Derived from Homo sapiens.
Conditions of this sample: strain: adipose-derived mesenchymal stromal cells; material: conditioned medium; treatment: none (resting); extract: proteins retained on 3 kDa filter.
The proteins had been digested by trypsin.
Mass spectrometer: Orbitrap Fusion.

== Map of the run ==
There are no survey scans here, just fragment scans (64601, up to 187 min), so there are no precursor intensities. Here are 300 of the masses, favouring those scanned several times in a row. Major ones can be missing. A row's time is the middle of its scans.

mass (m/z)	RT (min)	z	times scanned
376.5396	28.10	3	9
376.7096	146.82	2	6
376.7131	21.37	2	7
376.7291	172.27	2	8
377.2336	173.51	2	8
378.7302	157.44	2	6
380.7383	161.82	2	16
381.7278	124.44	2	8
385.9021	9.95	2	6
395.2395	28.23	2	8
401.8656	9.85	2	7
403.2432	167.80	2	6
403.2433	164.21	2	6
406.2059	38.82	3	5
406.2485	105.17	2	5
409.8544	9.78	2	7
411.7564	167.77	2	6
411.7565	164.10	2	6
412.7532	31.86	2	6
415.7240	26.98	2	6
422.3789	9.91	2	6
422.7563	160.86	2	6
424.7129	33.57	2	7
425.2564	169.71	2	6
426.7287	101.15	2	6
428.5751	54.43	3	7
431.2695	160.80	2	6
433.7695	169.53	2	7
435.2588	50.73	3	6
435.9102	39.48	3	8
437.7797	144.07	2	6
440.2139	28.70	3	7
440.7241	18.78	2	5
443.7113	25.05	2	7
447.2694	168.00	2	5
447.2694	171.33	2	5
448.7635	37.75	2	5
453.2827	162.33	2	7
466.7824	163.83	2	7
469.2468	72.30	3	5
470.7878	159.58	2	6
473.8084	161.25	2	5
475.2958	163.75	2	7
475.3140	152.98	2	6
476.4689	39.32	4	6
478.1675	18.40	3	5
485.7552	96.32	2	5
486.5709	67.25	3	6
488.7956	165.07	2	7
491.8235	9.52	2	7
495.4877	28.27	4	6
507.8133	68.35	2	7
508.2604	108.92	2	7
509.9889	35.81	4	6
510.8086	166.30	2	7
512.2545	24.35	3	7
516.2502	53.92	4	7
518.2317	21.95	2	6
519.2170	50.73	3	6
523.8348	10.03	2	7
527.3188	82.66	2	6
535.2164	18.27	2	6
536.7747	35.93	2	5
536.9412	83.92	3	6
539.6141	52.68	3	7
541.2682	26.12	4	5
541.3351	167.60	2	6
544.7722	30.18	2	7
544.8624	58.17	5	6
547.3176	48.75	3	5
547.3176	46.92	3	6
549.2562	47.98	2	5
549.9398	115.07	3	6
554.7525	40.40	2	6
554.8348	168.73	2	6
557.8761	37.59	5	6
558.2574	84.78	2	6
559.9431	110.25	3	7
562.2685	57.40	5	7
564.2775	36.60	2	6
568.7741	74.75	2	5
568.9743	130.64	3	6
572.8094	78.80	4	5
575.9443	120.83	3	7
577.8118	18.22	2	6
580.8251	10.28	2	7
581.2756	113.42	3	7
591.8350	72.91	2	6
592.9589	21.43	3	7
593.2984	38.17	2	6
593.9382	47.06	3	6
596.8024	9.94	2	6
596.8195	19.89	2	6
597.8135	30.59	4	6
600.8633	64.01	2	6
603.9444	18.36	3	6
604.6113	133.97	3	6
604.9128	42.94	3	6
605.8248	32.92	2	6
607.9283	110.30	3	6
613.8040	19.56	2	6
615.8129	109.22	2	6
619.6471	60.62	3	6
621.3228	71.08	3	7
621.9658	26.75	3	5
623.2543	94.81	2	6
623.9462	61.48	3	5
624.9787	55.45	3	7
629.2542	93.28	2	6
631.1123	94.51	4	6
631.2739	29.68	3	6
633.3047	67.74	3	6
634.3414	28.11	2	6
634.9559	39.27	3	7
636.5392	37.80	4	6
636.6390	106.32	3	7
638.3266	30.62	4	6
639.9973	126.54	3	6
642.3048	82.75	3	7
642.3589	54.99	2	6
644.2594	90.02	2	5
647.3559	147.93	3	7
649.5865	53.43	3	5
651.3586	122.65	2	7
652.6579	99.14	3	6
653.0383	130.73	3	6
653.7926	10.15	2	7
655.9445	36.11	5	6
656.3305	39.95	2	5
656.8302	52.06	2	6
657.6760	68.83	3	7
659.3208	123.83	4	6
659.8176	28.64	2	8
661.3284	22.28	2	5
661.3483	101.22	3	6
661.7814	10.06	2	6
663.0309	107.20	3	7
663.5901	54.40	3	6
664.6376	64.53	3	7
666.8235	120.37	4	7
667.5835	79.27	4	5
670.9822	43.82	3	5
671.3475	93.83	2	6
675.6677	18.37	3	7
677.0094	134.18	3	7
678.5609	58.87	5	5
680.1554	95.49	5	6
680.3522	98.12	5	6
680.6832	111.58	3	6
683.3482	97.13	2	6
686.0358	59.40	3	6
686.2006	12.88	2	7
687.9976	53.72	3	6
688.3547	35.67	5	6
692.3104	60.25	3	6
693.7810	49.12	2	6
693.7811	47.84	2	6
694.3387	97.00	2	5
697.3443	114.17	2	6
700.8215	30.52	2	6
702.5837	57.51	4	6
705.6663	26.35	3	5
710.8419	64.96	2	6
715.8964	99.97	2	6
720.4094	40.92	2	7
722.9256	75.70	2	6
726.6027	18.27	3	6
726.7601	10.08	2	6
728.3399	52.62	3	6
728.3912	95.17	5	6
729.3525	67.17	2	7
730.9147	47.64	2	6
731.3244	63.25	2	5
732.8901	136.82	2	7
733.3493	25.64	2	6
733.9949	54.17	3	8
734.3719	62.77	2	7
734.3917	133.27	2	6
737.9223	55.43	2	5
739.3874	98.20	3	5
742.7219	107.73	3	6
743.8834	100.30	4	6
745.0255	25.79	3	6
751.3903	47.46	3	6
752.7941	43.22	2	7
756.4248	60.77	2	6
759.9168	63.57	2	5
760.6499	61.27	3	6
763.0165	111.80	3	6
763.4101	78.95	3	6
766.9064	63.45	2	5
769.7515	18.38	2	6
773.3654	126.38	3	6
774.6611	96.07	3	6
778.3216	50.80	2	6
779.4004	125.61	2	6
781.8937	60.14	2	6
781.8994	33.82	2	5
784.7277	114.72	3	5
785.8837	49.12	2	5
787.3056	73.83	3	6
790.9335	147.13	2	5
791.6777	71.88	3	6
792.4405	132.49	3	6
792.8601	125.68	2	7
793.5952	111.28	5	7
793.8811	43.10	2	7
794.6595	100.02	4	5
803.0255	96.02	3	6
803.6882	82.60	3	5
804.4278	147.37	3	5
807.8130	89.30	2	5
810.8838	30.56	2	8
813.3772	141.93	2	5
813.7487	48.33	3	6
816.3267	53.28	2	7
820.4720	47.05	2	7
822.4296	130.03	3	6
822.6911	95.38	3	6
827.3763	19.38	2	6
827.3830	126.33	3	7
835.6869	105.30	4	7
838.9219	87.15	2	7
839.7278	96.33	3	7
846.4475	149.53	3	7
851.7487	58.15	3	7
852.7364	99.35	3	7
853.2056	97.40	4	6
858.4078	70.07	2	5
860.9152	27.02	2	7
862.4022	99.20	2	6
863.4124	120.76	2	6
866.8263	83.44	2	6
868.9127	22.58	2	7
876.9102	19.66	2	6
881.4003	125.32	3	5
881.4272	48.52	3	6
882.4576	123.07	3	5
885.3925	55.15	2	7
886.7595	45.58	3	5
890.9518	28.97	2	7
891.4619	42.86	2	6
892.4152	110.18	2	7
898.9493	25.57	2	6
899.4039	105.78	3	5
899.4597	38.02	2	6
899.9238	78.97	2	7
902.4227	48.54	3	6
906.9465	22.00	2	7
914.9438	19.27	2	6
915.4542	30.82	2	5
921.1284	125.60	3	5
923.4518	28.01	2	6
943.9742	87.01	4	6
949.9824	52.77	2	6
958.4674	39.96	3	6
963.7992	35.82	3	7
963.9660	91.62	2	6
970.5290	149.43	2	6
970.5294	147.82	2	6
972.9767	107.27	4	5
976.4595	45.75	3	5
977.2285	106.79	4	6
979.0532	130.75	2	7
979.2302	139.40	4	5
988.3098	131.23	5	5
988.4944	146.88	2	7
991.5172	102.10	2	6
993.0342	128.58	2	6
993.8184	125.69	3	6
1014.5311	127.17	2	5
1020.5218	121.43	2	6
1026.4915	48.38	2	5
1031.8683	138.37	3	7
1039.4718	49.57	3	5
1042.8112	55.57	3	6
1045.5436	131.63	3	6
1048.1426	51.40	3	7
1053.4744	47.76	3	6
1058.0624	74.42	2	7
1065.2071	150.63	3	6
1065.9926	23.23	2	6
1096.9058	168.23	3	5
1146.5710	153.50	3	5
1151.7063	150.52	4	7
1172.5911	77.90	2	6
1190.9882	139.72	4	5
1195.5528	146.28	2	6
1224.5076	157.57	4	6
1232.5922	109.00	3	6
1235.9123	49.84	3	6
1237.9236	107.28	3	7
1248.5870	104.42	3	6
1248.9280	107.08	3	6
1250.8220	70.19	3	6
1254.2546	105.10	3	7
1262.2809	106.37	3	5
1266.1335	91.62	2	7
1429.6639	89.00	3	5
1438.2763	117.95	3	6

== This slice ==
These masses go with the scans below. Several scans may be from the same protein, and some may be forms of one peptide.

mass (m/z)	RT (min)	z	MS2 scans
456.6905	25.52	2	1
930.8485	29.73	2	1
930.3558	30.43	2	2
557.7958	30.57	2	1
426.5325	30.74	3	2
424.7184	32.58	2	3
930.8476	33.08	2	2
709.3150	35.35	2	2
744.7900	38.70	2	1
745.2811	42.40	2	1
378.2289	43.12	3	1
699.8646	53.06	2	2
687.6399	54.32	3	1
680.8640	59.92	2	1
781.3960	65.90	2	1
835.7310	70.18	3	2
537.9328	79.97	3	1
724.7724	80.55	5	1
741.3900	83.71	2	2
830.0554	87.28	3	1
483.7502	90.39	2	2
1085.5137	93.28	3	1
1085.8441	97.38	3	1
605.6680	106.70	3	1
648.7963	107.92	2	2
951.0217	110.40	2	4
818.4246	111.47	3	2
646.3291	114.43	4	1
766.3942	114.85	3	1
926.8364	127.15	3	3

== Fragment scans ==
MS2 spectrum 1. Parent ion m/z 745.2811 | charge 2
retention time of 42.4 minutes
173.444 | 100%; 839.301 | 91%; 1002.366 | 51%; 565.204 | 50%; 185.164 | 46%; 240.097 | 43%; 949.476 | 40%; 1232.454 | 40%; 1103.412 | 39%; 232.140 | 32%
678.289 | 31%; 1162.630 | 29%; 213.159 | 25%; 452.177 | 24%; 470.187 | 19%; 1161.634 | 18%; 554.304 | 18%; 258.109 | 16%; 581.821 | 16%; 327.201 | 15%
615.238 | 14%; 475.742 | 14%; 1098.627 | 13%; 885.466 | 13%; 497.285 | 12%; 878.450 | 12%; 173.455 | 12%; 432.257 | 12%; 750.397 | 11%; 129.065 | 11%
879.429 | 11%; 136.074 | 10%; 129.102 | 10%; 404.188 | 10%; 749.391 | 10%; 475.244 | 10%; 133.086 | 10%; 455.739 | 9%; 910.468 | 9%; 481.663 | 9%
Best match: EQETYC(+58.01)IC(+58.01)GN(+0.98)GR
Chance of being right: 0.98
Protein: Alpha-2-macroglobulin (A2M, Q7SIH1, Bos taurus), a common contaminant
Fragment ions:
y2 +GR 232.140
y4 +GN(+0.98) 404.188
y5 +C(+58.01) 565.204
y6 +I 678.289
y7 +C(+58.01) 839.301
y8 +Y 1002.366
y9 +T 1103.412
y10 +E 1232.454
b2 +EQ 258.109
b2-H2O 240.097
b4-H2O 470.187
imm(Y) 136.074

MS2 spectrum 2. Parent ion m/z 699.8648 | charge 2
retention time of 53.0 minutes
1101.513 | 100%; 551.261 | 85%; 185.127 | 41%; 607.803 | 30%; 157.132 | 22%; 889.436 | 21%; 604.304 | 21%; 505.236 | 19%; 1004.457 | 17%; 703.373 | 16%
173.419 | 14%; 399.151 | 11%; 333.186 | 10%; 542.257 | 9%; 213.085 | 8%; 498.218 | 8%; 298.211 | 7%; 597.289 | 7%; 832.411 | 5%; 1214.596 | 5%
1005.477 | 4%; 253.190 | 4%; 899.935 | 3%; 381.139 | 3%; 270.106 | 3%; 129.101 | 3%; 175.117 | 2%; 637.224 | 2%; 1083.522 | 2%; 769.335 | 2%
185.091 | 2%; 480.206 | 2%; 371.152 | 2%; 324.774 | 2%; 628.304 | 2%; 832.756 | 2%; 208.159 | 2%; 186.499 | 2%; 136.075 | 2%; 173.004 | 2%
Best match: AILPDGEVVGDSAR
Chance of being right: 0.99
Protein: Alpha-2-macroglobulin (A2M, Q7SIH1, Bos taurus), a common contaminant
Fragment ions:
y1 +R 175.117
y3 +SA 333.186
y5 +GD 505.236
y6 +V 604.304
y7 +V 703.373
y8 +E 832.411
y9 +G 889.436
y10 +D 1004.457
y11 +P 1101.513
y11²⁺ 551.261
y12 +L 1214.596
y12²⁺ 607.803
b2 +AI 185.127
b3 +L 298.211
y11-H2O²⁺ 542.257
a2 157.132
int. PD-CO 185.091
int. PD 213.085
int. PDG 270.106
int. PDGE 399.151
int. PDGEV 498.218
int. PDGEVV 597.289

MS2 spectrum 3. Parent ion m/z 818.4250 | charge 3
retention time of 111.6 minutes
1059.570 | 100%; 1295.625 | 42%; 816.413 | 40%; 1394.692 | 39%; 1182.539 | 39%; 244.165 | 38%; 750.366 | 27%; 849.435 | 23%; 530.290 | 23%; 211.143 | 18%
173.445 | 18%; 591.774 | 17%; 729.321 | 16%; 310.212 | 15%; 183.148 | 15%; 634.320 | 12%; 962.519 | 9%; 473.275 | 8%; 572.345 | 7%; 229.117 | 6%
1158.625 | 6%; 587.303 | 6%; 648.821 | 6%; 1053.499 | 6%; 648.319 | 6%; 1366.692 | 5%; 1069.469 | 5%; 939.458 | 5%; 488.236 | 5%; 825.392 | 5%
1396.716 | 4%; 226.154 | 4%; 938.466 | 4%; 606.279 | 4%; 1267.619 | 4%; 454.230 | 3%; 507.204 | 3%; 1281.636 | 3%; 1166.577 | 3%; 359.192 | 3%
Best match: LDESFHPLNELVPLVYVEDPK
Chance of being right: 0.99
Protein: Alpha-2-macroglobulin (A2M, Q7SIH1, Bos taurus), a common contaminant
Fragment ions:
y2 +PK 244.165
y3 +D 359.192
y4 +E 488.236
y5 +V 587.303
y6 +Y 750.366
y7 +V 849.435
y8 +L 962.519
y9 +P 1059.570
y9²⁺ 530.290
b2 +LD 229.117
b6 729.321
b8 +PL 939.458
b9 +N 1053.499
b10 +E 1182.539
b10²⁺ 591.774
b11 +L 1295.625
b11²⁺ 648.319
b12 +V 1394.692
y2-H2O 226.154
a12 1366.692
int. PL-CO 183.148
int. PL 211.143
int. LVP 310.212
int. PLNE 454.230
int. PLVY 473.275
int. PLVYV 572.345
b11²⁺ isotope 648.821

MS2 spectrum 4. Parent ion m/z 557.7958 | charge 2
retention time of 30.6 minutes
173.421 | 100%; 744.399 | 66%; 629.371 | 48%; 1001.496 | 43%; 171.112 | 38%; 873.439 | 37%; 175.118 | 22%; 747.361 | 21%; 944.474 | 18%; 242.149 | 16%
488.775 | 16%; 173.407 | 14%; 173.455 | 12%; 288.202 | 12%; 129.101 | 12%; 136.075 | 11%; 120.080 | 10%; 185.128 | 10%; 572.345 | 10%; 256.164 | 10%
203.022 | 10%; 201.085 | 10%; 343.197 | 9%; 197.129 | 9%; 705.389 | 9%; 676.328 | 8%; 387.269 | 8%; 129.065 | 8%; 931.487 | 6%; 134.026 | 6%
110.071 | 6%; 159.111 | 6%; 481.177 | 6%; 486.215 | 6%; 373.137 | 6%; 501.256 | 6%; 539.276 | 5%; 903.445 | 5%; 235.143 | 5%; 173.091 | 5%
Best match: LGAEDGGQVLR
Chance of being right: 0.99
Protein: Alpha-2-macroglobulin (A2M, Q7SIH1, Bos taurus), a common contaminant
Fragment ions:
y1 +R 175.118
y2 +L 288.202
y3 +V 387.269
y5 +GQ 572.345
y6 +G 629.371
y7 +D 744.399
y8 +E 873.439
y9 +A 944.474
y10 +G 1001.496
y10²⁺ 501.256
b2 +LG 171.112
b3 +A 242.149
b5 +ED 486.215
int. GA 129.065
int. AE-CO 173.091
int. AE 201.085
int. GAED 373.137

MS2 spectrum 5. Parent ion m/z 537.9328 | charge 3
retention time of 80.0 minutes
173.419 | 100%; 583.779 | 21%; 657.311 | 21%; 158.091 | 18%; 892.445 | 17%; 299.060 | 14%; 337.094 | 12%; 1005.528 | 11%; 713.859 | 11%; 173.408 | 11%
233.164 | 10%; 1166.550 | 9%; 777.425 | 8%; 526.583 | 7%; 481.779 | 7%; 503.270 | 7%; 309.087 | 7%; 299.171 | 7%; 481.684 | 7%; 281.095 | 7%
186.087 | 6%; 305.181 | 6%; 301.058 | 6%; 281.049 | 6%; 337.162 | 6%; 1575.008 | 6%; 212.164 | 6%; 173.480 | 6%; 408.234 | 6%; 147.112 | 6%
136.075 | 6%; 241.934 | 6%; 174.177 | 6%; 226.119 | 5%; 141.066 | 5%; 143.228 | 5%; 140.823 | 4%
Best match: NALFC(+58.01)LDSAWKSAK
Chance of being right: 0.99
Protein: Alpha-2-macroglobulin (A2M, Q7SIH1, Bos taurus), a common contaminant
Fragment ions:
y1 +K 147.112
y3 +SA 305.181
y7 777.425
y8 +D 892.445
y9 +L 1005.528
y9²⁺ 503.270
y10 +C(+58.01) 1166.550
y10²⁺ 583.779
y11²⁺ +F 657.311
y12²⁺ +L 713.859
b2 +NA 186.087
b3 +L 299.171
a2 158.091

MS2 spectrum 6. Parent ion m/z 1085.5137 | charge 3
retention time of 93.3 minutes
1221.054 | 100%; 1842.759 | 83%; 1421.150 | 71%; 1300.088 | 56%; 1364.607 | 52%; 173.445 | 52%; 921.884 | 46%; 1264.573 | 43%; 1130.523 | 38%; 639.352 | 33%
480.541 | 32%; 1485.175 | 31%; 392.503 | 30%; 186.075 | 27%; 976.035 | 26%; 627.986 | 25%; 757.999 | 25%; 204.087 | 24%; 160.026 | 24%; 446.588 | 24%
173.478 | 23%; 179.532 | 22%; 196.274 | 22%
Best match: VSVQLEASPAFLAVPEKEQETYC(+58.01)IC(+58.01)GNGR
Chance of being right: 0.90
Protein: Alpha-2-macroglobulin (A2M, Q7SIH1, Bos taurus), a common contaminant
Fragment ions:
y15 1842.759
y15²⁺ 921.884
y21²⁺ 1221.054
y22²⁺ +S 1264.573
y23²⁺ +A 1300.088
y24²⁺ +E 1364.607
y25²⁺ +L 1421.150
y26²⁺ +Q 1485.175

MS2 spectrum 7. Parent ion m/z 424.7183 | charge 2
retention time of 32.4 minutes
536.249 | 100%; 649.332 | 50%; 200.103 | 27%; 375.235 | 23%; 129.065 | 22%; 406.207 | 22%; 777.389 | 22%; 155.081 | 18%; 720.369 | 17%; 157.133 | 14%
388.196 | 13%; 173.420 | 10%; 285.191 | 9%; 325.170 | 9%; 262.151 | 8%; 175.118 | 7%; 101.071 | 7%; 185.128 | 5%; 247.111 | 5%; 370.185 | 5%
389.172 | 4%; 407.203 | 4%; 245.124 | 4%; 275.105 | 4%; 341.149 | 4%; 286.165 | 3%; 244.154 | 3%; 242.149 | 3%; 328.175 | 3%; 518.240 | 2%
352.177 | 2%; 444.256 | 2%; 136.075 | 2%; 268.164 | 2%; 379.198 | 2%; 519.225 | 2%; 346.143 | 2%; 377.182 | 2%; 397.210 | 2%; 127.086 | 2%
Best match: AGALC(+58.01)LSR
Chance of being right: 0.99
Protein: Alpha-2-macroglobulin (A2M, Q7SIH1, Bos taurus), a common contaminant
Fragment ions:
y1 +R 175.118
y2 +S 262.151
y3 +L 375.235
y4 +C(+58.01) 536.249
y5 +L 649.332
y5²⁺ 325.170
y6 +A 720.369
y7 +G 777.389
b2 +AG 129.065
b3 +A 200.103
y2-NH3 245.124
y4-H2O 518.240
y4-NH3 519.225
y6-NH3²⁺ 352.177
a2 101.071
int. AL-CO 157.133
int. AL 185.128
int. GAL 242.149
int. LC(+58.01)-CO 247.111
int. LC(+58.01) 275.105
int. ALC(+58.01) 346.143

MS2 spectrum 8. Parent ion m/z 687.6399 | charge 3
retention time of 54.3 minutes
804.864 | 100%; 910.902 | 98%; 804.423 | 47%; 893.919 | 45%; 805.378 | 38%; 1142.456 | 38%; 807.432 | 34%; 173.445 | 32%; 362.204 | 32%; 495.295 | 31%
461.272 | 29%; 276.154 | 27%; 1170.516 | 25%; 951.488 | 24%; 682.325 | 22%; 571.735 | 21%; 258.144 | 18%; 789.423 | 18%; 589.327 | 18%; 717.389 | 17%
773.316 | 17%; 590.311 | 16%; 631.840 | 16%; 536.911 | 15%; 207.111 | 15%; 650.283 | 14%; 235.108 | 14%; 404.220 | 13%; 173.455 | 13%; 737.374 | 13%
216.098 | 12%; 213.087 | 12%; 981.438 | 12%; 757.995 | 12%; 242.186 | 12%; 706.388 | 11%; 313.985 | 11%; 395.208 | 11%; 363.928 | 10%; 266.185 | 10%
Best match: FSGELNNEGC(+58.01)FSQQVNTK with an M+1 precursor
Chance of being right: 0.90
Protein: Alpha-2-macroglobulin (A2M, Q7SIH1, Bos taurus), a common contaminant
Fragment ions:
y3 +NTK 362.204
y4 +V 461.272
y5 +Q 589.327
y6 +Q 717.389
y7 +S 804.423
y8 +F 951.488
b2 +FS 235.108
a2 207.111

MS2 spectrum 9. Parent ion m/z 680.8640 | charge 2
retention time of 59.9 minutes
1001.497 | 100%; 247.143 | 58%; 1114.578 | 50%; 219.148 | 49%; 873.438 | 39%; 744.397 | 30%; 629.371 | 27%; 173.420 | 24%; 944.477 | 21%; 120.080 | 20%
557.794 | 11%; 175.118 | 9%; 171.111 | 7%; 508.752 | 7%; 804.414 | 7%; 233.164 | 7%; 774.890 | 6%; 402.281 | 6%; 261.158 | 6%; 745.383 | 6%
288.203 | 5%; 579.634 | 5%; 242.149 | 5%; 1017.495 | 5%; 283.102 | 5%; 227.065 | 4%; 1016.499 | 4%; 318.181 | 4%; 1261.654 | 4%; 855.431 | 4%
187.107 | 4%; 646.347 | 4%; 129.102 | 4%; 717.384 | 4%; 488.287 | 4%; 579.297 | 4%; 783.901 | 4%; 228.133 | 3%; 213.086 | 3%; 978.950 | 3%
Against scan 4, this peptide measures about 246.14 Da heavier. The peaks in common include scan 4's y1, y2, y6, y7, y8, y9 and y10. Moved by the same mass: scan 4's b3 to 488.287 (b5 here).
Best match: VFLGAEDGGQVLR
Chance of being right: 0.99
Protein: Alpha-2-macroglobulin (A2M, Q7SIH1, Bos taurus), a common contaminant
Fragment ions:
y1 +R 175.118
y2 +L 288.203
y6 629.371
y7 +D 744.397
y8 +E 873.438
y9 +A 944.477
y10 +G 1001.497
y11 +L 1114.578
y11²⁺ 557.794
y12 +F 1261.654
b2 +VF 247.143
b5 +LGA 488.287
y8-H2O 855.431
a2 219.148
int. LG 171.111
int. QV 228.133
int. FL-CO 233.164
int. LGA 242.149
int. FL 261.158
int. FLG 318.181
imm(F) 120.080

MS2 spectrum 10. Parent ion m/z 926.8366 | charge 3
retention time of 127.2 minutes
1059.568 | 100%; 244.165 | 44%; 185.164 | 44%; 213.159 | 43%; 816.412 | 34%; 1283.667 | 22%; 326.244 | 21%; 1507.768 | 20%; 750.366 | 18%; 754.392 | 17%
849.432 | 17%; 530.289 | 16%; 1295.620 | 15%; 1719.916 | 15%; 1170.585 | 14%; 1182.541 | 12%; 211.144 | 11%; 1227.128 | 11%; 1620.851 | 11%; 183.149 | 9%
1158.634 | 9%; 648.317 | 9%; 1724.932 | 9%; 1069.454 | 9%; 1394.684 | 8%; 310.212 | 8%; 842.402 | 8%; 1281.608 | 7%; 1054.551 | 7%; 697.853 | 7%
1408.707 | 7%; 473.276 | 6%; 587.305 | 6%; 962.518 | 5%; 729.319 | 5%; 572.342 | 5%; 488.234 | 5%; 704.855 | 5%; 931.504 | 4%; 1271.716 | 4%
Relative to scan 3, this peptide measures about 325.23 Da heavier. The peaks in common include scan 3's y2, y4, y5, y6, y7, y8, y9 and y9²⁺. Shifted by that mass, divided by the ion's charge: scan 3's b6 to 1054.551 (b9 here), b10 to 1507.768 (b13 here), b10²⁺ to 754.392 (b13²⁺ here), b11 to 1620.851 (b14 here), b12 to 1719.916 (b15 here).
Best match: IVLLDESFHPLNELVPLVYVEDPK
Chance of being right: 0.99
Protein: Alpha-2-macroglobulin (A2M, Q7SIH1, Bos taurus), a common contaminant
Fragment ions:
y2 +PK 244.165
y4 +ED 488.234
y5 +V 587.305
y6 +Y 750.366
y7 +V 849.432
y8 +L 962.518
y9 +P 1059.568
y9²⁺ 530.289
y10 +V 1158.634
y11 +L 1271.716
y15 1724.932
y16²⁺ +H 931.504
y20²⁺ 1170.585
y21²⁺ +L 1227.128
y22²⁺ +L 1283.667
b2 +IV 213.159
b3 +L 326.244
b9 1054.551
b13 1507.768
b13²⁺ 754.392
b14 +L 1620.851
b15 +V 1719.916
a2 185.164
int. PL-CO 183.149
int. PL 211.144
int. LVP 310.212
int. PLVY 473.276
int. PLVYV 572.342

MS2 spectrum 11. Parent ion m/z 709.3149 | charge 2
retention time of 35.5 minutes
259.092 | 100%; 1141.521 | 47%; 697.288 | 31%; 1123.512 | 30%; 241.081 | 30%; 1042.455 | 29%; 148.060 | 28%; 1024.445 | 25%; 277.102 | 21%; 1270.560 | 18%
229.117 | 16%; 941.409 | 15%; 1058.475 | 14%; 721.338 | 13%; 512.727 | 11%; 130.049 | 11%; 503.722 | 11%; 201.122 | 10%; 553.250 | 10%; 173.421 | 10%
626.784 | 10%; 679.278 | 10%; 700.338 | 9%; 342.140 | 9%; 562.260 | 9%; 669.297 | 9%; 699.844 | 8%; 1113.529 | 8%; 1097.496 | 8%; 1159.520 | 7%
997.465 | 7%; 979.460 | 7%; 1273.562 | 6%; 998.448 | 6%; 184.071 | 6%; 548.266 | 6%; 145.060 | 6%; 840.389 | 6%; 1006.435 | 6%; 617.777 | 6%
Best match: GSGGTAEHPFTVEE
Chance of being right: 0.99
Protein: Alpha-2-macroglobulin (A2M, Q7SIH1, Bos taurus), a common contaminant
Fragment ions:
y1 +E 148.060
y2 +E 277.102
y6 721.338
y9 +AEH 1058.475
y10 +T 1159.520
y12 +GG 1273.562
b2 +GS 145.060
b8 697.288
b10 +PF 941.409
b11 +T 1042.455
b12 +V 1141.521
b13 +E 1270.560
y1-H2O 130.049
y2-H2O 259.092
y7-H2O 840.389
b3-H2O 184.071
b5-H2O 342.140
b8-H2O 679.278
b11-H2O 1024.445
b11-H2O²⁺ 512.727
b12-H2O 1123.512
b12-H2O²⁺ 562.260
b13-H2O²⁺ 626.784
a12 1113.529
int. TV 201.122
int. VE 229.117

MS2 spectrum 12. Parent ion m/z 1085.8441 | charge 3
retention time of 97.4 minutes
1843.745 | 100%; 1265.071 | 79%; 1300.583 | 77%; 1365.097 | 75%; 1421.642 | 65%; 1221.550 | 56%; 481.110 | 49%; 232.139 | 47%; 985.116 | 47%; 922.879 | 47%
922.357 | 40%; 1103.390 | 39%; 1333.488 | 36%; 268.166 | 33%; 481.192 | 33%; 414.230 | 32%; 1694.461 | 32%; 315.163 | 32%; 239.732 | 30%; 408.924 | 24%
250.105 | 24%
Relative to scan 6, the neutral mass is about 0.99 Da heavier. Shifted by that mass, divided by the ion's charge: scan 6's y15 to 1843.745, y21²⁺ to 1221.550, y22²⁺ to 1265.071, y23²⁺ to 1300.583, y24²⁺ to 1365.097.
Best match: VSVQLEASPAFLAVPEKEQETYC(+58.01)IC(+58.01)GN(+0.98)GR
Chance of being right: 0.90
Protein: Alpha-2-macroglobulin (A2M, Q7SIH1, Bos taurus), a common contaminant
Fragment ions:
y2 +GR 232.139
y15 1843.745
y21²⁺ 1221.550
y22²⁺ +S 1265.071
y23²⁺ +A 1300.583
y24²⁺ +E 1365.097
y25²⁺ +L 1421.642
b4 414.230
b3-H2O 268.166
int. SVQ 315.163

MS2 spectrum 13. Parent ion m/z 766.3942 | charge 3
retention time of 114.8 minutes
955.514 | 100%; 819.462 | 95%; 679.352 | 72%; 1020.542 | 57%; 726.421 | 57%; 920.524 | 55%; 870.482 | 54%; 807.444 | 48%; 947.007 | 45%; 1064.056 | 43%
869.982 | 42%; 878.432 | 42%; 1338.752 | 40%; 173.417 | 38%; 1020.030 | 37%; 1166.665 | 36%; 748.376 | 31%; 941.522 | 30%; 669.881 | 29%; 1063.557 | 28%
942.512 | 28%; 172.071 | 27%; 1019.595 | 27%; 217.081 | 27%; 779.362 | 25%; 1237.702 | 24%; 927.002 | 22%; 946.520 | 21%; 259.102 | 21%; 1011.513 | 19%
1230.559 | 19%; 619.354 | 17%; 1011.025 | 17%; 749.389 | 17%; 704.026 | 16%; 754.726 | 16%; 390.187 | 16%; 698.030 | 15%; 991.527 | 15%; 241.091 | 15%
Best match: GNSEGNTWLTAFVLKSFAQAR
Chance of being right: 0.99
Protein: Alpha-2-macroglobulin (A2M, Q7SIH1, Bos taurus), a common contaminant
Fragment ions:
y6 679.352
y7 +K 807.444
y8 +L 920.524
y9 +V 1019.595
y10 +F 1166.665
y11 +A 1237.702
y11²⁺ 619.354
y12 +T 1338.752
y12²⁺ 669.881
y13²⁺ +L 726.421
y14²⁺ +W 819.462
y15²⁺ +T 869.982
y16²⁺ +N 927.002
y17²⁺ +G 955.514
y18²⁺ +E 1020.030
y19²⁺ +S 1063.557
b2 +GN 172.071
b3 +S 259.102
y17-H2O²⁺ 946.520
y17-NH3²⁺ 947.007
y18-H2O²⁺ 1011.025
y18-NH3²⁺ 1011.513
b3-H2O 241.091
int. SE 217.081
y15²⁺ isotope 870.482
y19²⁺ isotope 1064.056

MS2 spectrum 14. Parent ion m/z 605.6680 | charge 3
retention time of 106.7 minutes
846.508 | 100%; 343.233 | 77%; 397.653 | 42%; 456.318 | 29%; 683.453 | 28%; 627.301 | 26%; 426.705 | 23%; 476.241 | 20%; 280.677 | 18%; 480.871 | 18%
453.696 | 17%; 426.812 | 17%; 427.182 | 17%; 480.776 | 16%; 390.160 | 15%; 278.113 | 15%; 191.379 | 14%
Best match: PEAELSAATVYNLLPVK
Chance of being right: 0.90
Protein: Alpha-2-macroglobulin (A2M, Q7SIH1, Bos taurus), a common contaminant
Fragment ions:
y3 +PVK 343.233
y4 +L 456.318
y7 +YNL 846.508
b4 427.182
b6 +LS 627.301
int. YN 278.113

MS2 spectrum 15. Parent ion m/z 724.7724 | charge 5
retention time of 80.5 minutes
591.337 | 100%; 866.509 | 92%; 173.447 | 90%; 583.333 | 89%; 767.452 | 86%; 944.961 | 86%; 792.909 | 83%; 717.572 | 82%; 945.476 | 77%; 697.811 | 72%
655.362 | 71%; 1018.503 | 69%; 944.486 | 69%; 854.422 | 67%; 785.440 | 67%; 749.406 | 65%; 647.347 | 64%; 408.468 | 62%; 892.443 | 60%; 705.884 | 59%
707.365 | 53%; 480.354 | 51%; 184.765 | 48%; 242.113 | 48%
Best match: ATSIVKWISKQQNC(+58.01)QGGFSSTQDTVVALHALSR with an M+1 precursor
Chance of being right: 0.80
Other contenders: ATSIVKWISKQQN(+0.98)C(+58.01)QGGFSSTQDTVVALHALSR (confidence 0.05); other (confidence 0.15)
Protein: Alpha-2-macroglobulin (A2M, Q7SIH1, Bos taurus), a common contaminant
Fragment ions for the first candidate:
y5 583.333
y7 +AL 767.452
y8 +V 866.509
y11²⁺ +DTV 591.337
y12²⁺ +Q 655.362
y13²⁺ +T 705.884
y14²⁺ +S 749.406
y15²⁺ +S 792.909
b17²⁺ 944.486
b3-H2O 242.113

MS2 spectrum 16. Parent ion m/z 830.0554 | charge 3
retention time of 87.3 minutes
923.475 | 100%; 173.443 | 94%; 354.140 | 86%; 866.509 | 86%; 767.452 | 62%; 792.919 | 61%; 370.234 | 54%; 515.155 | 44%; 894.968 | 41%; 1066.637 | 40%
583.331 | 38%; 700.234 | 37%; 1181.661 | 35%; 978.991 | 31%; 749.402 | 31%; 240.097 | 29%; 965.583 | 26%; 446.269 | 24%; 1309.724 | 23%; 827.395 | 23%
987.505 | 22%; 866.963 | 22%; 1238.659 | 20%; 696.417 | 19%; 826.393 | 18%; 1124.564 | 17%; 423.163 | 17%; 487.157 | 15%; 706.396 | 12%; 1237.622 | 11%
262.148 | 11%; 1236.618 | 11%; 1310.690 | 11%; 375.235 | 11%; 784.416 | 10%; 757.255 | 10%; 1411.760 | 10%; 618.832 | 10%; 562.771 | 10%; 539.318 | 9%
Best match: (-17.03)-QQNC(+58.01)QGGFSSTQDTVVALHALSR
Chance of being right: 0.99
Protein: Alpha-2-macroglobulin (A2M, Q7SIH1, Bos taurus), a common contaminant
Fragment ions:
y2 +SR 262.148
y3 +L 375.235
y4 +A 446.269
y5 +H 583.331
y6 +L 696.417
y7 +A 767.452
y9 +VV 965.583
y10 +T 1066.637
y11 +D 1181.661
y12 +Q 1309.724
y14²⁺ +ST 749.402
y15²⁺ +S 792.919
y17²⁺ +GF 894.968
y18²⁺ +G 923.475
y19²⁺ +Q 987.505
b2 +(-17.03)-QQ 240.097
b3 +N 354.140
b4 +C(+58.01) 515.155
b6 +QG 700.234
b7 +G 757.255
y19-NH3²⁺ 978.991
a4 487.157

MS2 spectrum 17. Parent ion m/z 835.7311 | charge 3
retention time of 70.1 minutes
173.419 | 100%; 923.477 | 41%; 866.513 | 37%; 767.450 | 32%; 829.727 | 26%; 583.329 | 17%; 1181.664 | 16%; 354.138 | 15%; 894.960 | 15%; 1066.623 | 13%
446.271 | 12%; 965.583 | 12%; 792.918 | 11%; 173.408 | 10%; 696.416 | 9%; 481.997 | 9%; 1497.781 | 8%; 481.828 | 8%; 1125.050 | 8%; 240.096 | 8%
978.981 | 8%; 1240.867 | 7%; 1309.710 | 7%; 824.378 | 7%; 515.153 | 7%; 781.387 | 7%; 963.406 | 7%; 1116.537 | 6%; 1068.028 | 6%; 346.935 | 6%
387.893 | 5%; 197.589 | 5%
Against scan 16, this peptide measures about 17.03 Da heavier. Recurring here: scan 16's y7, y9, y10, y11, y12, y15²⁺, y17²⁺ and y18²⁺.
Best match: QQNC(+58.01)QGGFSSTQDTVVALHALSR
Chance of being right: 0.99
Protein: Alpha-2-macroglobulin (A2M, Q7SIH1, Bos taurus), a common contaminant
Fragment ions:
y4 446.271
y5 +H 583.329
y6 +L 696.416
y7 +A 767.450
y8 +V 866.513
y9 +V 965.583
y10 +T 1066.623
y11 +D 1181.664
y12 +Q 1309.710
y14 +ST 1497.781
y15²⁺ +S 792.918
y17²⁺ +GF 894.960
y18²⁺ +G 923.477
y20²⁺ +C(+58.01)Q 1068.028
y21²⁺ +N 1125.050
y19-NH3²⁺ 978.981
y21-NH3²⁺ 1116.537
b2-NH3 240.096
b3-NH3 354.138
b4-NH3 515.153
p-H2O³⁺ 829.727

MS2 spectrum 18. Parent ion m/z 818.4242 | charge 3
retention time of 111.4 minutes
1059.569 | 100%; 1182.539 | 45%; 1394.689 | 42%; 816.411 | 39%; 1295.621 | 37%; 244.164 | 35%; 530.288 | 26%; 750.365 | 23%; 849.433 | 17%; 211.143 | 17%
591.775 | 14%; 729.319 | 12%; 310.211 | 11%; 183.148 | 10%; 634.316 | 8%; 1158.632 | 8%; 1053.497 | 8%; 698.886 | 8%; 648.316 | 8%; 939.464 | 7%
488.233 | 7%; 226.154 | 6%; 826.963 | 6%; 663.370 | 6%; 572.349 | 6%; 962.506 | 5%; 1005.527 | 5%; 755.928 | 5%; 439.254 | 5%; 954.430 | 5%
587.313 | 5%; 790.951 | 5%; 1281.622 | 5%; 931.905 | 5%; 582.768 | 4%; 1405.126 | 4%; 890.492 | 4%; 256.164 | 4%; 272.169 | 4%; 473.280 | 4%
The same precursor as scan 3 and at about the same time. Recurring here: that scan's b12, y2, y4, y6, y7, y8, y9 and y9²⁺.
Best match: LDESFHPLNELVPLVYVEDPK
Chance of being right: 0.99
Protein: Alpha-2-macroglobulin (A2M, Q7SIH1, Bos taurus), a common contaminant
Fragment ions:
y2 +PK 244.164
y4 +ED 488.233
y6 +YV 750.365
y7 +V 849.433
y8 +L 962.506
y9 +P 1059.569
y9²⁺ 530.288
y10 +V 1158.632
b6 729.319
b8 +PL 939.464
b9 +N 1053.497
b10 +E 1182.539
b10²⁺ 591.775
b11 +L 1295.621
b11²⁺ 648.316
b12 +V 1394.689
y2-H2O 226.154
b10-H2O²⁺ 582.768
int. PL-CO 183.148
int. PL 211.143
int. LVP 310.211
int. ELVP 439.254

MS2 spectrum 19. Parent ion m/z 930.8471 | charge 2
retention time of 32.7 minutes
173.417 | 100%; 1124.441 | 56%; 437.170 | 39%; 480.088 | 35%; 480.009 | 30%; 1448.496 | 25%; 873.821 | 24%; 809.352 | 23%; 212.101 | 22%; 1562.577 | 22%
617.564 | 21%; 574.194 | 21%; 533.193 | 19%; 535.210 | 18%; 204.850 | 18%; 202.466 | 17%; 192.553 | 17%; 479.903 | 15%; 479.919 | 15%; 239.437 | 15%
Best match: NPSNC(+58.01)YGEESN(+0.98)AVC(+58.01)EK
Chance of being right: 0.80
Other contenders: other (confidence 0.20)
Protein: Alpha-2-macroglobulin (A2M, Q7SIH1, Bos taurus), a common contaminant, if the peptide is right
Fragment ions:
y3 +C(+58.01)EK 437.170
y10 1124.441
y12 +C(+58.01)Y 1448.496
y13 +N 1562.577
y15²⁺ +PS 873.821
b2 +NP 212.101
b5 +SNC(+58.01) 574.194

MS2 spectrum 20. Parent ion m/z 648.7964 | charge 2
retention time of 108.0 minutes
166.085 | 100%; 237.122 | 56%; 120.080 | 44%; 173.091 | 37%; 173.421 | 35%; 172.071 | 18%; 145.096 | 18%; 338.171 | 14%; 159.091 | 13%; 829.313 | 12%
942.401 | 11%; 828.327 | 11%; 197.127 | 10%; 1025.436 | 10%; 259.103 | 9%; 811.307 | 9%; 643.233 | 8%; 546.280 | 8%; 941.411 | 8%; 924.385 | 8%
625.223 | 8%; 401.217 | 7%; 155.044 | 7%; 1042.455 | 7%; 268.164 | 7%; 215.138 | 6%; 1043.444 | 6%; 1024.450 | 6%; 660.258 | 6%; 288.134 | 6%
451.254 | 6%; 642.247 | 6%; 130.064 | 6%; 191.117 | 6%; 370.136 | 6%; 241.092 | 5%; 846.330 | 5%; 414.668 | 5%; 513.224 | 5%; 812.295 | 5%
Against scan 13, the neutral mass is about 1000.58 Da lighter. Shared peaks include scan 13's b2 and b3. Shifted by that mass: scan 13's y10 to 166.085 (y1 here), y11 to 237.122 (y2 here), y12 to 338.171 (y3 here).
Best match: GNSEGNTWLTAF
Chance of being right: 0.99
Protein: Alpha-2-macroglobulin (A2M, Q7SIH1, Bos taurus), a common contaminant
Fragment ions:
y1 +F 166.085
y2 +A 237.122
y3 +T 338.171
y4 +L 451.254
b2 +GN 172.071
b3 +S 259.103
b7 660.258
b8 +W 846.330
b2-NH3 155.044
b3-H2O 241.092
b4-H2O 370.136
b7-H2O 642.247
b7-NH3 643.233
b8-H2O 828.327
b8-NH3 829.313
b9-H2O 941.411
b9-NH3 942.401
b10-H2O 1042.455
b10-NH3 1043.444
int. TA-CO 145.096
int. TA 173.091
int. LT-H2O 197.127
int. LT 215.138
int. TW 288.134
int. TWL 401.217
imm(F) 120.080
imm(W) 159.091

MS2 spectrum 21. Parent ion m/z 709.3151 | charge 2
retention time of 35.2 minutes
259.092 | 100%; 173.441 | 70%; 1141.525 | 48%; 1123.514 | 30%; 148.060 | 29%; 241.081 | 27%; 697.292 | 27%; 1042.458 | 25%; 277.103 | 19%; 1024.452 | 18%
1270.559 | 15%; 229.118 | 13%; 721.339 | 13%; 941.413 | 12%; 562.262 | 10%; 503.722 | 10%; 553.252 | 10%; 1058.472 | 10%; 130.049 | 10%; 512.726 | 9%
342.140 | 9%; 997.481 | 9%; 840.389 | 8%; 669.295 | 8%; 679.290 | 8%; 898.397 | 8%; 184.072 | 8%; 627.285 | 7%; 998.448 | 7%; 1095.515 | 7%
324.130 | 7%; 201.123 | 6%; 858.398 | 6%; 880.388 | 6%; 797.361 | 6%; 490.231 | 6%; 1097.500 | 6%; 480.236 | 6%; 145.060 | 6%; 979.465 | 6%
The same precursor as scan 11 and at about the same time. Recurring here: that scan's b10, b11, b12, b13, y1, y2, y6 and y9.
Best match: GSGGTAEHPFTVEE
Chance of being right: 0.99
Protein: Alpha-2-macroglobulin (A2M, Q7SIH1, Bos taurus), a common contaminant
Fragment ions:
y1 +E 148.060
y2 +E 277.103
y6 721.339
y7 +H 858.398
y9 +AE 1058.472
b2 +GS 145.060
b8 697.292
b10 +PF 941.413
b11 +T 1042.458
b12 +V 1141.525
b13 +E 1270.559
y1-H2O 130.049
y2-H2O 259.092
y7-H2O 840.389
b3-H2O 184.072
b5-H2O 342.140
b11-H2O 1024.452
b11-H2O²⁺ 512.726
b12-H2O 1123.514
b12-H2O²⁺ 562.262
a8 669.295
int. TV 201.123
int. VE 229.118

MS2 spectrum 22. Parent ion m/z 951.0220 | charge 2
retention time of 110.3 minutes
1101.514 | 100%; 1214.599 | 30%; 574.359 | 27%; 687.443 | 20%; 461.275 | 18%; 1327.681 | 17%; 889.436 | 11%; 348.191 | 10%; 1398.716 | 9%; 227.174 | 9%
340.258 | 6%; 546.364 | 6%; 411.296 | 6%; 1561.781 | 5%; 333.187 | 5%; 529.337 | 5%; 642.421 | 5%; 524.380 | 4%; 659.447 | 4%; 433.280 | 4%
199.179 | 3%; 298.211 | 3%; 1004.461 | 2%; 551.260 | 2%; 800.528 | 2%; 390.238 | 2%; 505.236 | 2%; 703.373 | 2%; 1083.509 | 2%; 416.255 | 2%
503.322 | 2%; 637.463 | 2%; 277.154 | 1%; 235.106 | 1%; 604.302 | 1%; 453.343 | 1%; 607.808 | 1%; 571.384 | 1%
Relative to scan 2, this peptide measures about 502.31 Da heavier. Recurring here: that scan's y6, y7, y9, y10, y11, y11²⁺, y12 and y12²⁺. Shifted by that mass: scan 2's b2 to 687.443 (b6 here), b3 to 800.528 (b7 here).
Best match: LLIYAILPDGEVVGDSAR
Chance of being right: 0.99
Protein: Alpha-2-macroglobulin (A2M, Q7SIH1, Bos taurus), a common contaminant
Fragment ions:
y3 +SAR 333.187
y5 +GD 505.236
y6 +V 604.302
y7 +V 703.373
y9 +GE 889.436
y10 +D 1004.461
y11 +P 1101.514
y11²⁺ 551.260
y12 +L 1214.599
y12²⁺ 607.808
y13 +I 1327.681
y14 +A 1398.716
y15 +Y 1561.781
b2 +LL 227.174
b3 +I 340.258
b4 +Y 503.322
b5 +A 574.359
b6 +I 687.443
b7 +L 800.528
y11-H2O 1083.509
a2 199.179
a5 546.364
a6 659.447
int. YA 235.106
int. IY 277.154
int. AIL 298.211
int. IYA 348.191
int. LIY 390.238
int. LIYA 461.275

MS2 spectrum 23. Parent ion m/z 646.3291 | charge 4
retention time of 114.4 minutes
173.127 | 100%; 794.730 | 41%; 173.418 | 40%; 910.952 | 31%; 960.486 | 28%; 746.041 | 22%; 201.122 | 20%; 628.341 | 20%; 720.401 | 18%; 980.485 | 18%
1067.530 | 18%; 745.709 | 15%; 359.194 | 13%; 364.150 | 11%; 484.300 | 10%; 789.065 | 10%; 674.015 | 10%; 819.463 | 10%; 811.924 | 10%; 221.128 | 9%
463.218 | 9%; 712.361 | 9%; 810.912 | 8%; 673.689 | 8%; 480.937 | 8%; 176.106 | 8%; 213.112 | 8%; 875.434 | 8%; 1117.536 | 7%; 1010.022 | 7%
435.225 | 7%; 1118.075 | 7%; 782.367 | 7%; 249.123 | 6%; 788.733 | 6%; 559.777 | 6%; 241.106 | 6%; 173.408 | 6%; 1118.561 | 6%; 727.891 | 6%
Best match: SLFTDVVAEKDLFHC(+58.01)VSFTLPR
Chance of being right: 0.99
Protein: Alpha-2-macroglobulin (A2M, Q7SIH1, Bos taurus), a common contaminant
Fragment ions:
y6 720.401
y7 +V 819.463
y8 +C(+58.01) 980.485
y9 +H 1117.536
y13²⁺ 810.912
y14²⁺ +E 875.434
y15²⁺ +A 910.952
y16²⁺ +V 960.486
y17²⁺ +V 1010.022
y17³⁺ 673.689
y18²⁺ +D 1067.530
y19³⁺ +T 745.709
y20³⁺ +F 794.730
b2 +SL 201.122
a2 173.127
int. FT-CO 221.128
int. FT 249.123
int. FTD 364.150
int. VSFT 435.225
int. FTDV 463.218
y19³⁺ isotope 746.041

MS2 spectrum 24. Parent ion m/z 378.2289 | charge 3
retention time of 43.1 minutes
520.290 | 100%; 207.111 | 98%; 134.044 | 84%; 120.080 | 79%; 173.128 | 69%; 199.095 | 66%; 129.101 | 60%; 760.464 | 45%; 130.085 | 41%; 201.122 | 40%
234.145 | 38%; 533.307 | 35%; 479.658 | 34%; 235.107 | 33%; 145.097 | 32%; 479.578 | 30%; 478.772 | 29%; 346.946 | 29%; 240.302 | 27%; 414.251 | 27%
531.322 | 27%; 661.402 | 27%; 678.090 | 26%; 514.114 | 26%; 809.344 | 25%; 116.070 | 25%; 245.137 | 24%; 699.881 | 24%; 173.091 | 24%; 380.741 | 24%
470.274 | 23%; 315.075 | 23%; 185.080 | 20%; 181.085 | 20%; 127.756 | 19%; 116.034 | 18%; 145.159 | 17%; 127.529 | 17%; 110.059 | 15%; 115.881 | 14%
Best match: ATSIVKWISK
Chance of being right: 0.99
Protein: Alpha-2-macroglobulin (A2M, Q7SIH1, Bos taurus), a common contaminant
Fragment ions:
y2 +SK 234.145
y4 +WI 533.307
y5 +K 661.402
y6 +V 760.464
y6²⁺ 380.741
y9²⁺ +TSI 531.322
b2 +AT 173.091
y1-H2O 129.101
y1-NH3 130.085
a2 145.097
int. VKW 414.251

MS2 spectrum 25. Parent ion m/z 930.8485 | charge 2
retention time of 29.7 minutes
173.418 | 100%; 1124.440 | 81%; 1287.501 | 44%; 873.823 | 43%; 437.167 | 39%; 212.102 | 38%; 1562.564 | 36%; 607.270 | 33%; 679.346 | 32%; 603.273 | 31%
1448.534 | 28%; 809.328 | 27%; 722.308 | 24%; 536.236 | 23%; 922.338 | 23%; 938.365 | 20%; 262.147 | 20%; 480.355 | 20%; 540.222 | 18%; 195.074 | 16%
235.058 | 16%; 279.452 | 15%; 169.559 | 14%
Best match: NPSNC(+58.01)YGEESN(+0.98)AVC(+58.01)EK
Chance of being right: 0.98
Protein: Alpha-2-macroglobulin (A2M, Q7SIH1, Bos taurus), a common contaminant
Fragment ions:
y3 +C(+58.01)EK 437.167
y4 +V 536.236
y5 +A 607.270
y6 +N(+0.98) 722.308
y7 +S 809.328
y8 +E 938.365
y10 +GE 1124.440
y11 +Y 1287.501
y12 +C(+58.01) 1448.534
y13 +N 1562.564
y15²⁺ +PS 873.823
b2 +NP 212.102
b2-NH3 195.074
p-NH3²⁺ 922.338

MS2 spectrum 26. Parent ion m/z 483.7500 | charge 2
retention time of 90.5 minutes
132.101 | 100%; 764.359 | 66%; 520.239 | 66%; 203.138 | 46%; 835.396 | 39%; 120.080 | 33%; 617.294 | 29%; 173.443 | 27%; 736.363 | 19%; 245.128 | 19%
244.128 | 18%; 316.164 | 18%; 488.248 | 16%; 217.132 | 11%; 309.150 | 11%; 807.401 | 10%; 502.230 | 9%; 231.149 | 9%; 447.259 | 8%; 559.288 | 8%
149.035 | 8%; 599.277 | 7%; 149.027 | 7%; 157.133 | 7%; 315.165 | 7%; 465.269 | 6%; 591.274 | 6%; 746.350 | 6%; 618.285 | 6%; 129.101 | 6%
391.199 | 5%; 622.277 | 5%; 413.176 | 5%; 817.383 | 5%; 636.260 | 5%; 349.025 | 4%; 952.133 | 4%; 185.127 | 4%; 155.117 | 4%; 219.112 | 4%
Best match: KDEFPFAL
Chance of being right: 0.98
Protein: Alpha-2-macroglobulin (A2M, Q7SIH1, Bos taurus), a common contaminant
Fragment ions:
y1 +L 132.101
y2 +A 203.138
y4 +PF 447.259
b2 +KD 244.128
b4 +EF 520.239
b5 +P 617.294
b5²⁺ 309.150
b6 +F 764.359
b7 +A 835.396
y2-H2O 185.127
b4-H2O 502.230
b5-H2O 599.277
b6-H2O 746.350
b7-H2O 817.383
a6 736.363
a7 807.401
int. FP-CO 217.132
int. FA 219.112
int. FP 245.128
int. PFA 316.164
imm(F) 120.080

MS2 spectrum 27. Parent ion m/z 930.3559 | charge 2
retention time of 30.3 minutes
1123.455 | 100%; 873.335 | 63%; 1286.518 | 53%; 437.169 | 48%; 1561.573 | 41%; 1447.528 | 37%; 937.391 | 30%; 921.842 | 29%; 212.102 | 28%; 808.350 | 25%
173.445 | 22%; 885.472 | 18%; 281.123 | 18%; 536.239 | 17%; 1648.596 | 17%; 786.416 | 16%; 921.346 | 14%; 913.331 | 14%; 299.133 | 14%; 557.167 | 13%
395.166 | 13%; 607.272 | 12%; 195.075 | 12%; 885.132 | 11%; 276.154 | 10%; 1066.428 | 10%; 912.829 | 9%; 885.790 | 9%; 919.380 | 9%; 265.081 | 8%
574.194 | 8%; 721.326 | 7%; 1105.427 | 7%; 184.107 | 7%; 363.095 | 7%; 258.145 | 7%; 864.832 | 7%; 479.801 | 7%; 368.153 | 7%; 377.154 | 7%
Against scan 25, this peptide measures about 0.99 Da lighter. Recurring here: scan 25's b2, y3, y4 and y5. Moved by the same mass: that scan's y6 to 721.326, y7 to 808.350, y8 to 937.391, y10 to 1123.455, y11 to 1286.518.
Best match: NPSNC(+58.01)YGEESNAVC(+58.01)EK
Chance of being right: 0.99
Protein: Alpha-2-macroglobulin (A2M, Q7SIH1, Bos taurus), a common contaminant
Fragment ions:
y2 +EK 276.154
y3 +C(+58.01) 437.169
y4 +V 536.239
y5 +A 607.272
y6 +N 721.326
y7 +S 808.350
y8 +E 937.391
y9 +E 1066.428
y10 +G 1123.455
y11 +Y 1286.518
y12 +C(+58.01) 1447.528
y13 +N 1561.573
y14 +S 1648.596
y15²⁺ +P 873.335
b2 +NP 212.102
b3 +S 299.133
b5 +NC(+58.01) 574.194
y2-H2O 258.145
y8-H2O 919.380
y10-H2O 1105.427
y15-NH3²⁺ 864.832
b2-NH3 195.075
b3-H2O 281.123
b4-H2O 395.166
b5-NH3 557.167
a2 184.107
p-H2O²⁺ 921.346
p-NH3²⁺ 921.842
int. SNC(+58.01) 363.095

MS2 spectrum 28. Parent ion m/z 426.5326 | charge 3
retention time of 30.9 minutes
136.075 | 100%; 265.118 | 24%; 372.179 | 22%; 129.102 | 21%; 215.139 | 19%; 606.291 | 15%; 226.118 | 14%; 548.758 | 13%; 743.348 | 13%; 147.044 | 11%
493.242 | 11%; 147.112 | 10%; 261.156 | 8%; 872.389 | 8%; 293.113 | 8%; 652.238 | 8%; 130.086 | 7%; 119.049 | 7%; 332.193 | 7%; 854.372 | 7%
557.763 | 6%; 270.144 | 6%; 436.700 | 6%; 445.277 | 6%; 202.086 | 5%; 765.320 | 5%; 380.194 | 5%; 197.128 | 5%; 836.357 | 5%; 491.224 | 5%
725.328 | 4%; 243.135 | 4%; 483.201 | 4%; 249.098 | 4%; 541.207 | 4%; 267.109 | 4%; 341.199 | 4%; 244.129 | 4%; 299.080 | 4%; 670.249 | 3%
Best match: YEIEHC(+58.01)LANK
Chance of being right: 0.99
Protein: Alpha-2-macroglobulin (A2M, Q7SIH1, Bos taurus), a common contaminant
Fragment ions:
y1 +K 147.112
y2 +N 261.156
y3 +A 332.193
y4 +L 445.277
y5 +C(+58.01) 606.291
y6 +H 743.348
y6²⁺ 372.179
y7 +E 872.389
y7²⁺ 436.700
y8²⁺ +I 493.242
y9²⁺ +E 557.763
b2 +YE 293.113
y1-H2O 129.102
y1-NH3 130.086
y2-NH3 244.129
y9-H2O²⁺ 548.758
a2 265.118
int. EI-CO 215.139
int. EI 243.135
int. EH-H2O 249.098
int. EH 267.109
int. HC(+58.01) 299.080
int. IEH 380.194
int. HC(+58.01)LA 483.201
int. IEHC(+58.01) 541.207
imm(Y) 136.075

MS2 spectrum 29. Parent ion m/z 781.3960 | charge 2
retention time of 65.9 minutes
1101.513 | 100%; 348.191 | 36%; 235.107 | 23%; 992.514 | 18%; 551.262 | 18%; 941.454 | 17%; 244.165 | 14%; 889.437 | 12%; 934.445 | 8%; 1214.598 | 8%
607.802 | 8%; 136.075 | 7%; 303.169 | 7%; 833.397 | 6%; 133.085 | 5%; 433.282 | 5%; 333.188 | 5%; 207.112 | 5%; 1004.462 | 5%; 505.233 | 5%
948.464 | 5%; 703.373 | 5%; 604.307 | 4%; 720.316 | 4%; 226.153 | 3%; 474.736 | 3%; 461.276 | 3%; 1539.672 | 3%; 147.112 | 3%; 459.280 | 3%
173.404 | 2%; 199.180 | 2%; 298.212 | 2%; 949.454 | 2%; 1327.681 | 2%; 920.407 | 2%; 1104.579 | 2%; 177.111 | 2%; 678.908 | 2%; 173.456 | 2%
Against scan 2, the neutral mass is about 163.06 Da heavier. The peaks in common include that scan's y6, y7, y9, y10, y11, y11²⁺, y12 and y12²⁺. Moved by the same mass: scan 2's b2 to 348.191 (b3 here), b3 to 461.276 (b4 here).
Best match: YAILPDGEVVGDSAR
Chance of being right: 0.99
Protein: Alpha-2-macroglobulin (A2M, Q7SIH1, Bos taurus), a common contaminant
Fragment ions:
y3 +SAR 333.188
y5 +GD 505.233
y6 +V 604.307
y7 +V 703.373
y9 +GE 889.437
y10 +D 1004.462
y11 +P 1101.513
y11²⁺ 551.262
y12 +L 1214.598
y12²⁺ 607.802
y13 +I 1327.681
b2 +YA 235.107
b3 +I 348.191
b4 +L 461.276
a2 207.112
a4 433.282
int. AIL 298.212
imm(Y) 136.075

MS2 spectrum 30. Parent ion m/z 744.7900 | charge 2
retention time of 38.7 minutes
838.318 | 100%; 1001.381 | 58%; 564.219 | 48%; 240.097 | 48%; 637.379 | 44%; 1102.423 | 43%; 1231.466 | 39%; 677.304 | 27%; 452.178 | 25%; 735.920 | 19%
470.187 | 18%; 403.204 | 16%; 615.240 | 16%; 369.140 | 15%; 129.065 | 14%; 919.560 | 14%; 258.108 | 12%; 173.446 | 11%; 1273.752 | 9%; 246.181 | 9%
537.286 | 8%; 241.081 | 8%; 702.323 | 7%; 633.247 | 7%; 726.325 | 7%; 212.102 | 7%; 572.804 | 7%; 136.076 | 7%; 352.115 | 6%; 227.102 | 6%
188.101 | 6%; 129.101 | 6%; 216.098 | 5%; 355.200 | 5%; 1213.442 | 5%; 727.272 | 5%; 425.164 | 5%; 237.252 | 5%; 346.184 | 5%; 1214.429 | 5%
Relative to scan 1, the neutral mass is about 0.98 Da lighter. The peaks in common include that scan's b2. Moved by the same mass: that scan's y4 to 403.204, y5 to 564.219, y6 to 677.304, y7 to 838.318, y8 to 1001.381.
Best match: EQETYC(+58.01)IC(+58.01)GNGR
Chance of being right: 0.99
Protein: Alpha-2-macroglobulin (A2M, Q7SIH1, Bos taurus), a common contaminant
Fragment ions:
y3 +NGR 346.184
y4 +G 403.204
y5 +C(+58.01) 564.219
y6 +I 677.304
y7 +C(+58.01) 838.318
y8 +Y 1001.381
y9 +T 1102.423
y10 +E 1231.466
b2 +EQ 258.108
b2-H2O 240.097
b2-NH3 241.081
b3-H2O 369.140
b4-H2O 470.187
b5-H2O 633.247
imm(Y) 136.076

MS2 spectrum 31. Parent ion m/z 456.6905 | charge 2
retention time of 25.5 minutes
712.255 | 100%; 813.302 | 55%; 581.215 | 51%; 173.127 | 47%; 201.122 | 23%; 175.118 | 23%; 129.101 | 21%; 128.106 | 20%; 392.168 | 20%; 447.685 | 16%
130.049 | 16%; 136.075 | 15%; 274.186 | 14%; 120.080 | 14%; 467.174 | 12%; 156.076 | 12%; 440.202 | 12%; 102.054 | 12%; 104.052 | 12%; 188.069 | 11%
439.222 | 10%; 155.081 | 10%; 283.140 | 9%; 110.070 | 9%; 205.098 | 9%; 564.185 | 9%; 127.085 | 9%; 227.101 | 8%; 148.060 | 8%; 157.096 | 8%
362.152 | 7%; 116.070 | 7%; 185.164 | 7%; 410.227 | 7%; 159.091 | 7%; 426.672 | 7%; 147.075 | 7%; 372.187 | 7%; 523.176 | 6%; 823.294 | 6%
Best match: VTMNMC(+58.01)R
Chance of being right: 0.98
Protein: Alpha-2-macroglobulin (A2M, Q7SIH1, Bos taurus), a common contaminant
Fragment ions:
y1 +R 175.118
y3 +MC(+58.01) 467.174
y4 +N 581.215
y5 +M 712.255
y6 +T 813.302
b2 +VT 201.122
y4-NH3 564.185
a2 173.127
p-H2O²⁺ 447.685
imm(M) 104.052

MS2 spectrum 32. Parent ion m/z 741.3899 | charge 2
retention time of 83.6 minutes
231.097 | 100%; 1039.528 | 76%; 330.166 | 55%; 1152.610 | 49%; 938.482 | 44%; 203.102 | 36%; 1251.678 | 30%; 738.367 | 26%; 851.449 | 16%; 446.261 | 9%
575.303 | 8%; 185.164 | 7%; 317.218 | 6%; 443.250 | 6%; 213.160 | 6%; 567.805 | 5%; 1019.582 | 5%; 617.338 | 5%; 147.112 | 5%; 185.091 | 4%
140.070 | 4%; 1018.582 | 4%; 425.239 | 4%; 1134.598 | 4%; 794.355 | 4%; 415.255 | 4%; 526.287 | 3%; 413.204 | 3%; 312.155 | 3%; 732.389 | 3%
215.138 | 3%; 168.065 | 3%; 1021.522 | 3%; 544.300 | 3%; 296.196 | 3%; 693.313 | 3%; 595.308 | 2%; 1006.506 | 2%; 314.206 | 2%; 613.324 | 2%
Best match: TEVLTSLYEEAVK
Chance of being right: 0.99
Protein: Alpha-2-macroglobulin (A2M, Q7SIH1, Bos taurus), a common contaminant
Fragment ions:
y1 +K 147.112
y3 +AV 317.218
y4 +E 446.261
y5 +E 575.303
y6 +Y 738.367
y7 +L 851.449
y8 +S 938.482
y9 +T 1039.528
y10 +L 1152.610
y11 +V 1251.678
b2 +TE 231.097
b3 +V 330.166
b4 +L 443.250
b5 +T 544.300
y9-H2O 1021.522
y10-H2O 1134.598
y10-H2O²⁺ 567.805
y11-H2O²⁺ 617.338
b3-H2O 312.155
b4-H2O 425.239
b5-H2O 526.287
b6-H2O 613.324
a2 203.102
a4 415.255
p-H2O²⁺ 732.389
int. VL-CO 185.164
int. VL 213.160
int. LT 215.138
int. VLT-H2O 296.196
int. VLT 314.206

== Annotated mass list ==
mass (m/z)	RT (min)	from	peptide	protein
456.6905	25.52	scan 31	VTMNMC(+58.01)R	A2M of Bos taurus, a contaminant
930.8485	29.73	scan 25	NPSNC(+58.01)YGEESN(+0.98)AVC(+58.01)EK	A2M of Bos taurus, a contaminant
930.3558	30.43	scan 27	NPSNC(+58.01)YGEESNAVC(+58.01)EK	A2M of Bos taurus, a contaminant
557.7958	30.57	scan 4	LGAEDGGQVLR	A2M of Bos taurus, a contaminant
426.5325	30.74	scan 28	YEIEHC(+58.01)LANK	A2M of Bos taurus, a contaminant
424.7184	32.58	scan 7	AGALC(+58.01)LSR	A2M of Bos taurus, a contaminant
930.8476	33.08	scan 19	NPSNC(+58.01)YGEESN(+0.98)AVC(+58.01)EK (uncertain)	A2M of Bos taurus, a contaminant, if the peptide is right
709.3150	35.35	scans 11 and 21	GSGGTAEHPFTVEE	A2M of Bos taurus, a contaminant
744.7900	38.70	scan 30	EQETYC(+58.01)IC(+58.01)GNGR	A2M of Bos taurus, a contaminant
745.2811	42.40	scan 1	EQETYC(+58.01)IC(+58.01)GN(+0.98)GR	A2M of Bos taurus, a contaminant
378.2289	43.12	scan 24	ATSIVKWISK	A2M of Bos taurus, a contaminant
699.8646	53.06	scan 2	AILPDGEVVGDSAR	A2M of Bos taurus, a contaminant
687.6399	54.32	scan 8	FSGELNNEGC(+58.01)FSQQVNTK with an M+1 precursor	A2M of Bos taurus, a contaminant
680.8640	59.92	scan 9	VFLGAEDGGQVLR	A2M of Bos taurus, a contaminant
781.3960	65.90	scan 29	YAILPDGEVVGDSAR	A2M of Bos taurus, a contaminant
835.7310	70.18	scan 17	QQNC(+58.01)QGGFSSTQDTVVALHALSR	A2M of Bos taurus, a contaminant
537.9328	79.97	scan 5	NALFC(+58.01)LDSAWKSAK	A2M of Bos taurus, a contaminant
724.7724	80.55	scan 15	ATSIVKWISKQQNC(+58.01)QGGFSSTQDTVVALHALSR with an M+1 precursor (uncertain)	A2M of Bos taurus, a contaminant
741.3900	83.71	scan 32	TEVLTSLYEEAVK	A2M of Bos taurus, a contaminant
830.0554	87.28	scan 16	(-17.03)-QQNC(+58.01)QGGFSSTQDTVVALHALSR	A2M of Bos taurus, a contaminant
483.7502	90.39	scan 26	KDEFPFAL	A2M of Bos taurus, a contaminant
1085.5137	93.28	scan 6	VSVQLEASPAFLAVPEKEQETYC(+58.01)IC(+58.01)GNGR	A2M of Bos taurus, a contaminant
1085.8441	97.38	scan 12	VSVQLEASPAFLAVPEKEQETYC(+58.01)IC(+58.01)GN(+0.98)GR	A2M of Bos taurus, a contaminant
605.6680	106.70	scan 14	PEAELSAATVYNLLPVK	A2M of Bos taurus, a contaminant
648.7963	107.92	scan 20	GNSEGNTWLTAF	A2M of Bos taurus, a contaminant
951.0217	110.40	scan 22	LLIYAILPDGEVVGDSAR	A2M of Bos taurus, a contaminant
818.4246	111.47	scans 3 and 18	LDESFHPLNELVPLVYVEDPK	A2M of Bos taurus, a contaminant
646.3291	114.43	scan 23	SLFTDVVAEKDLFHC(+58.01)VSFTLPR	A2M of Bos taurus, a contaminant
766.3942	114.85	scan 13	GNSEGNTWLTAFVLKSFAQAR	A2M of Bos taurus, a contaminant
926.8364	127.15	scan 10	IVLLDESFHPLNELVPLVYVEDPK	A2M of Bos taurus, a contaminant

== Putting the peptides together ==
- Scans 1, 2, 3, 4, 5, 6, 7, 8, 9, 10, 11, 12, 13, 14, 15, 16, 17, 18, 20, 21, 22, 23, 24, 25, 26, 27, 28, 29, 30, 31 and 32: 25 peptides of Alpha-2-macroglobulin (A2M, Q7SIH1, Bos taurus), a common contaminant. These scans cover residues 72-93, 148-171, 210-223, 264-270, 274-307, 540-567, 609-625, 769-776, 826-854, 928-940, 1070-1090, 1160-1173, 1201-1213, 1268-1300 and 1373-1380 of its 1510 residues. Scan 19 may belong here too.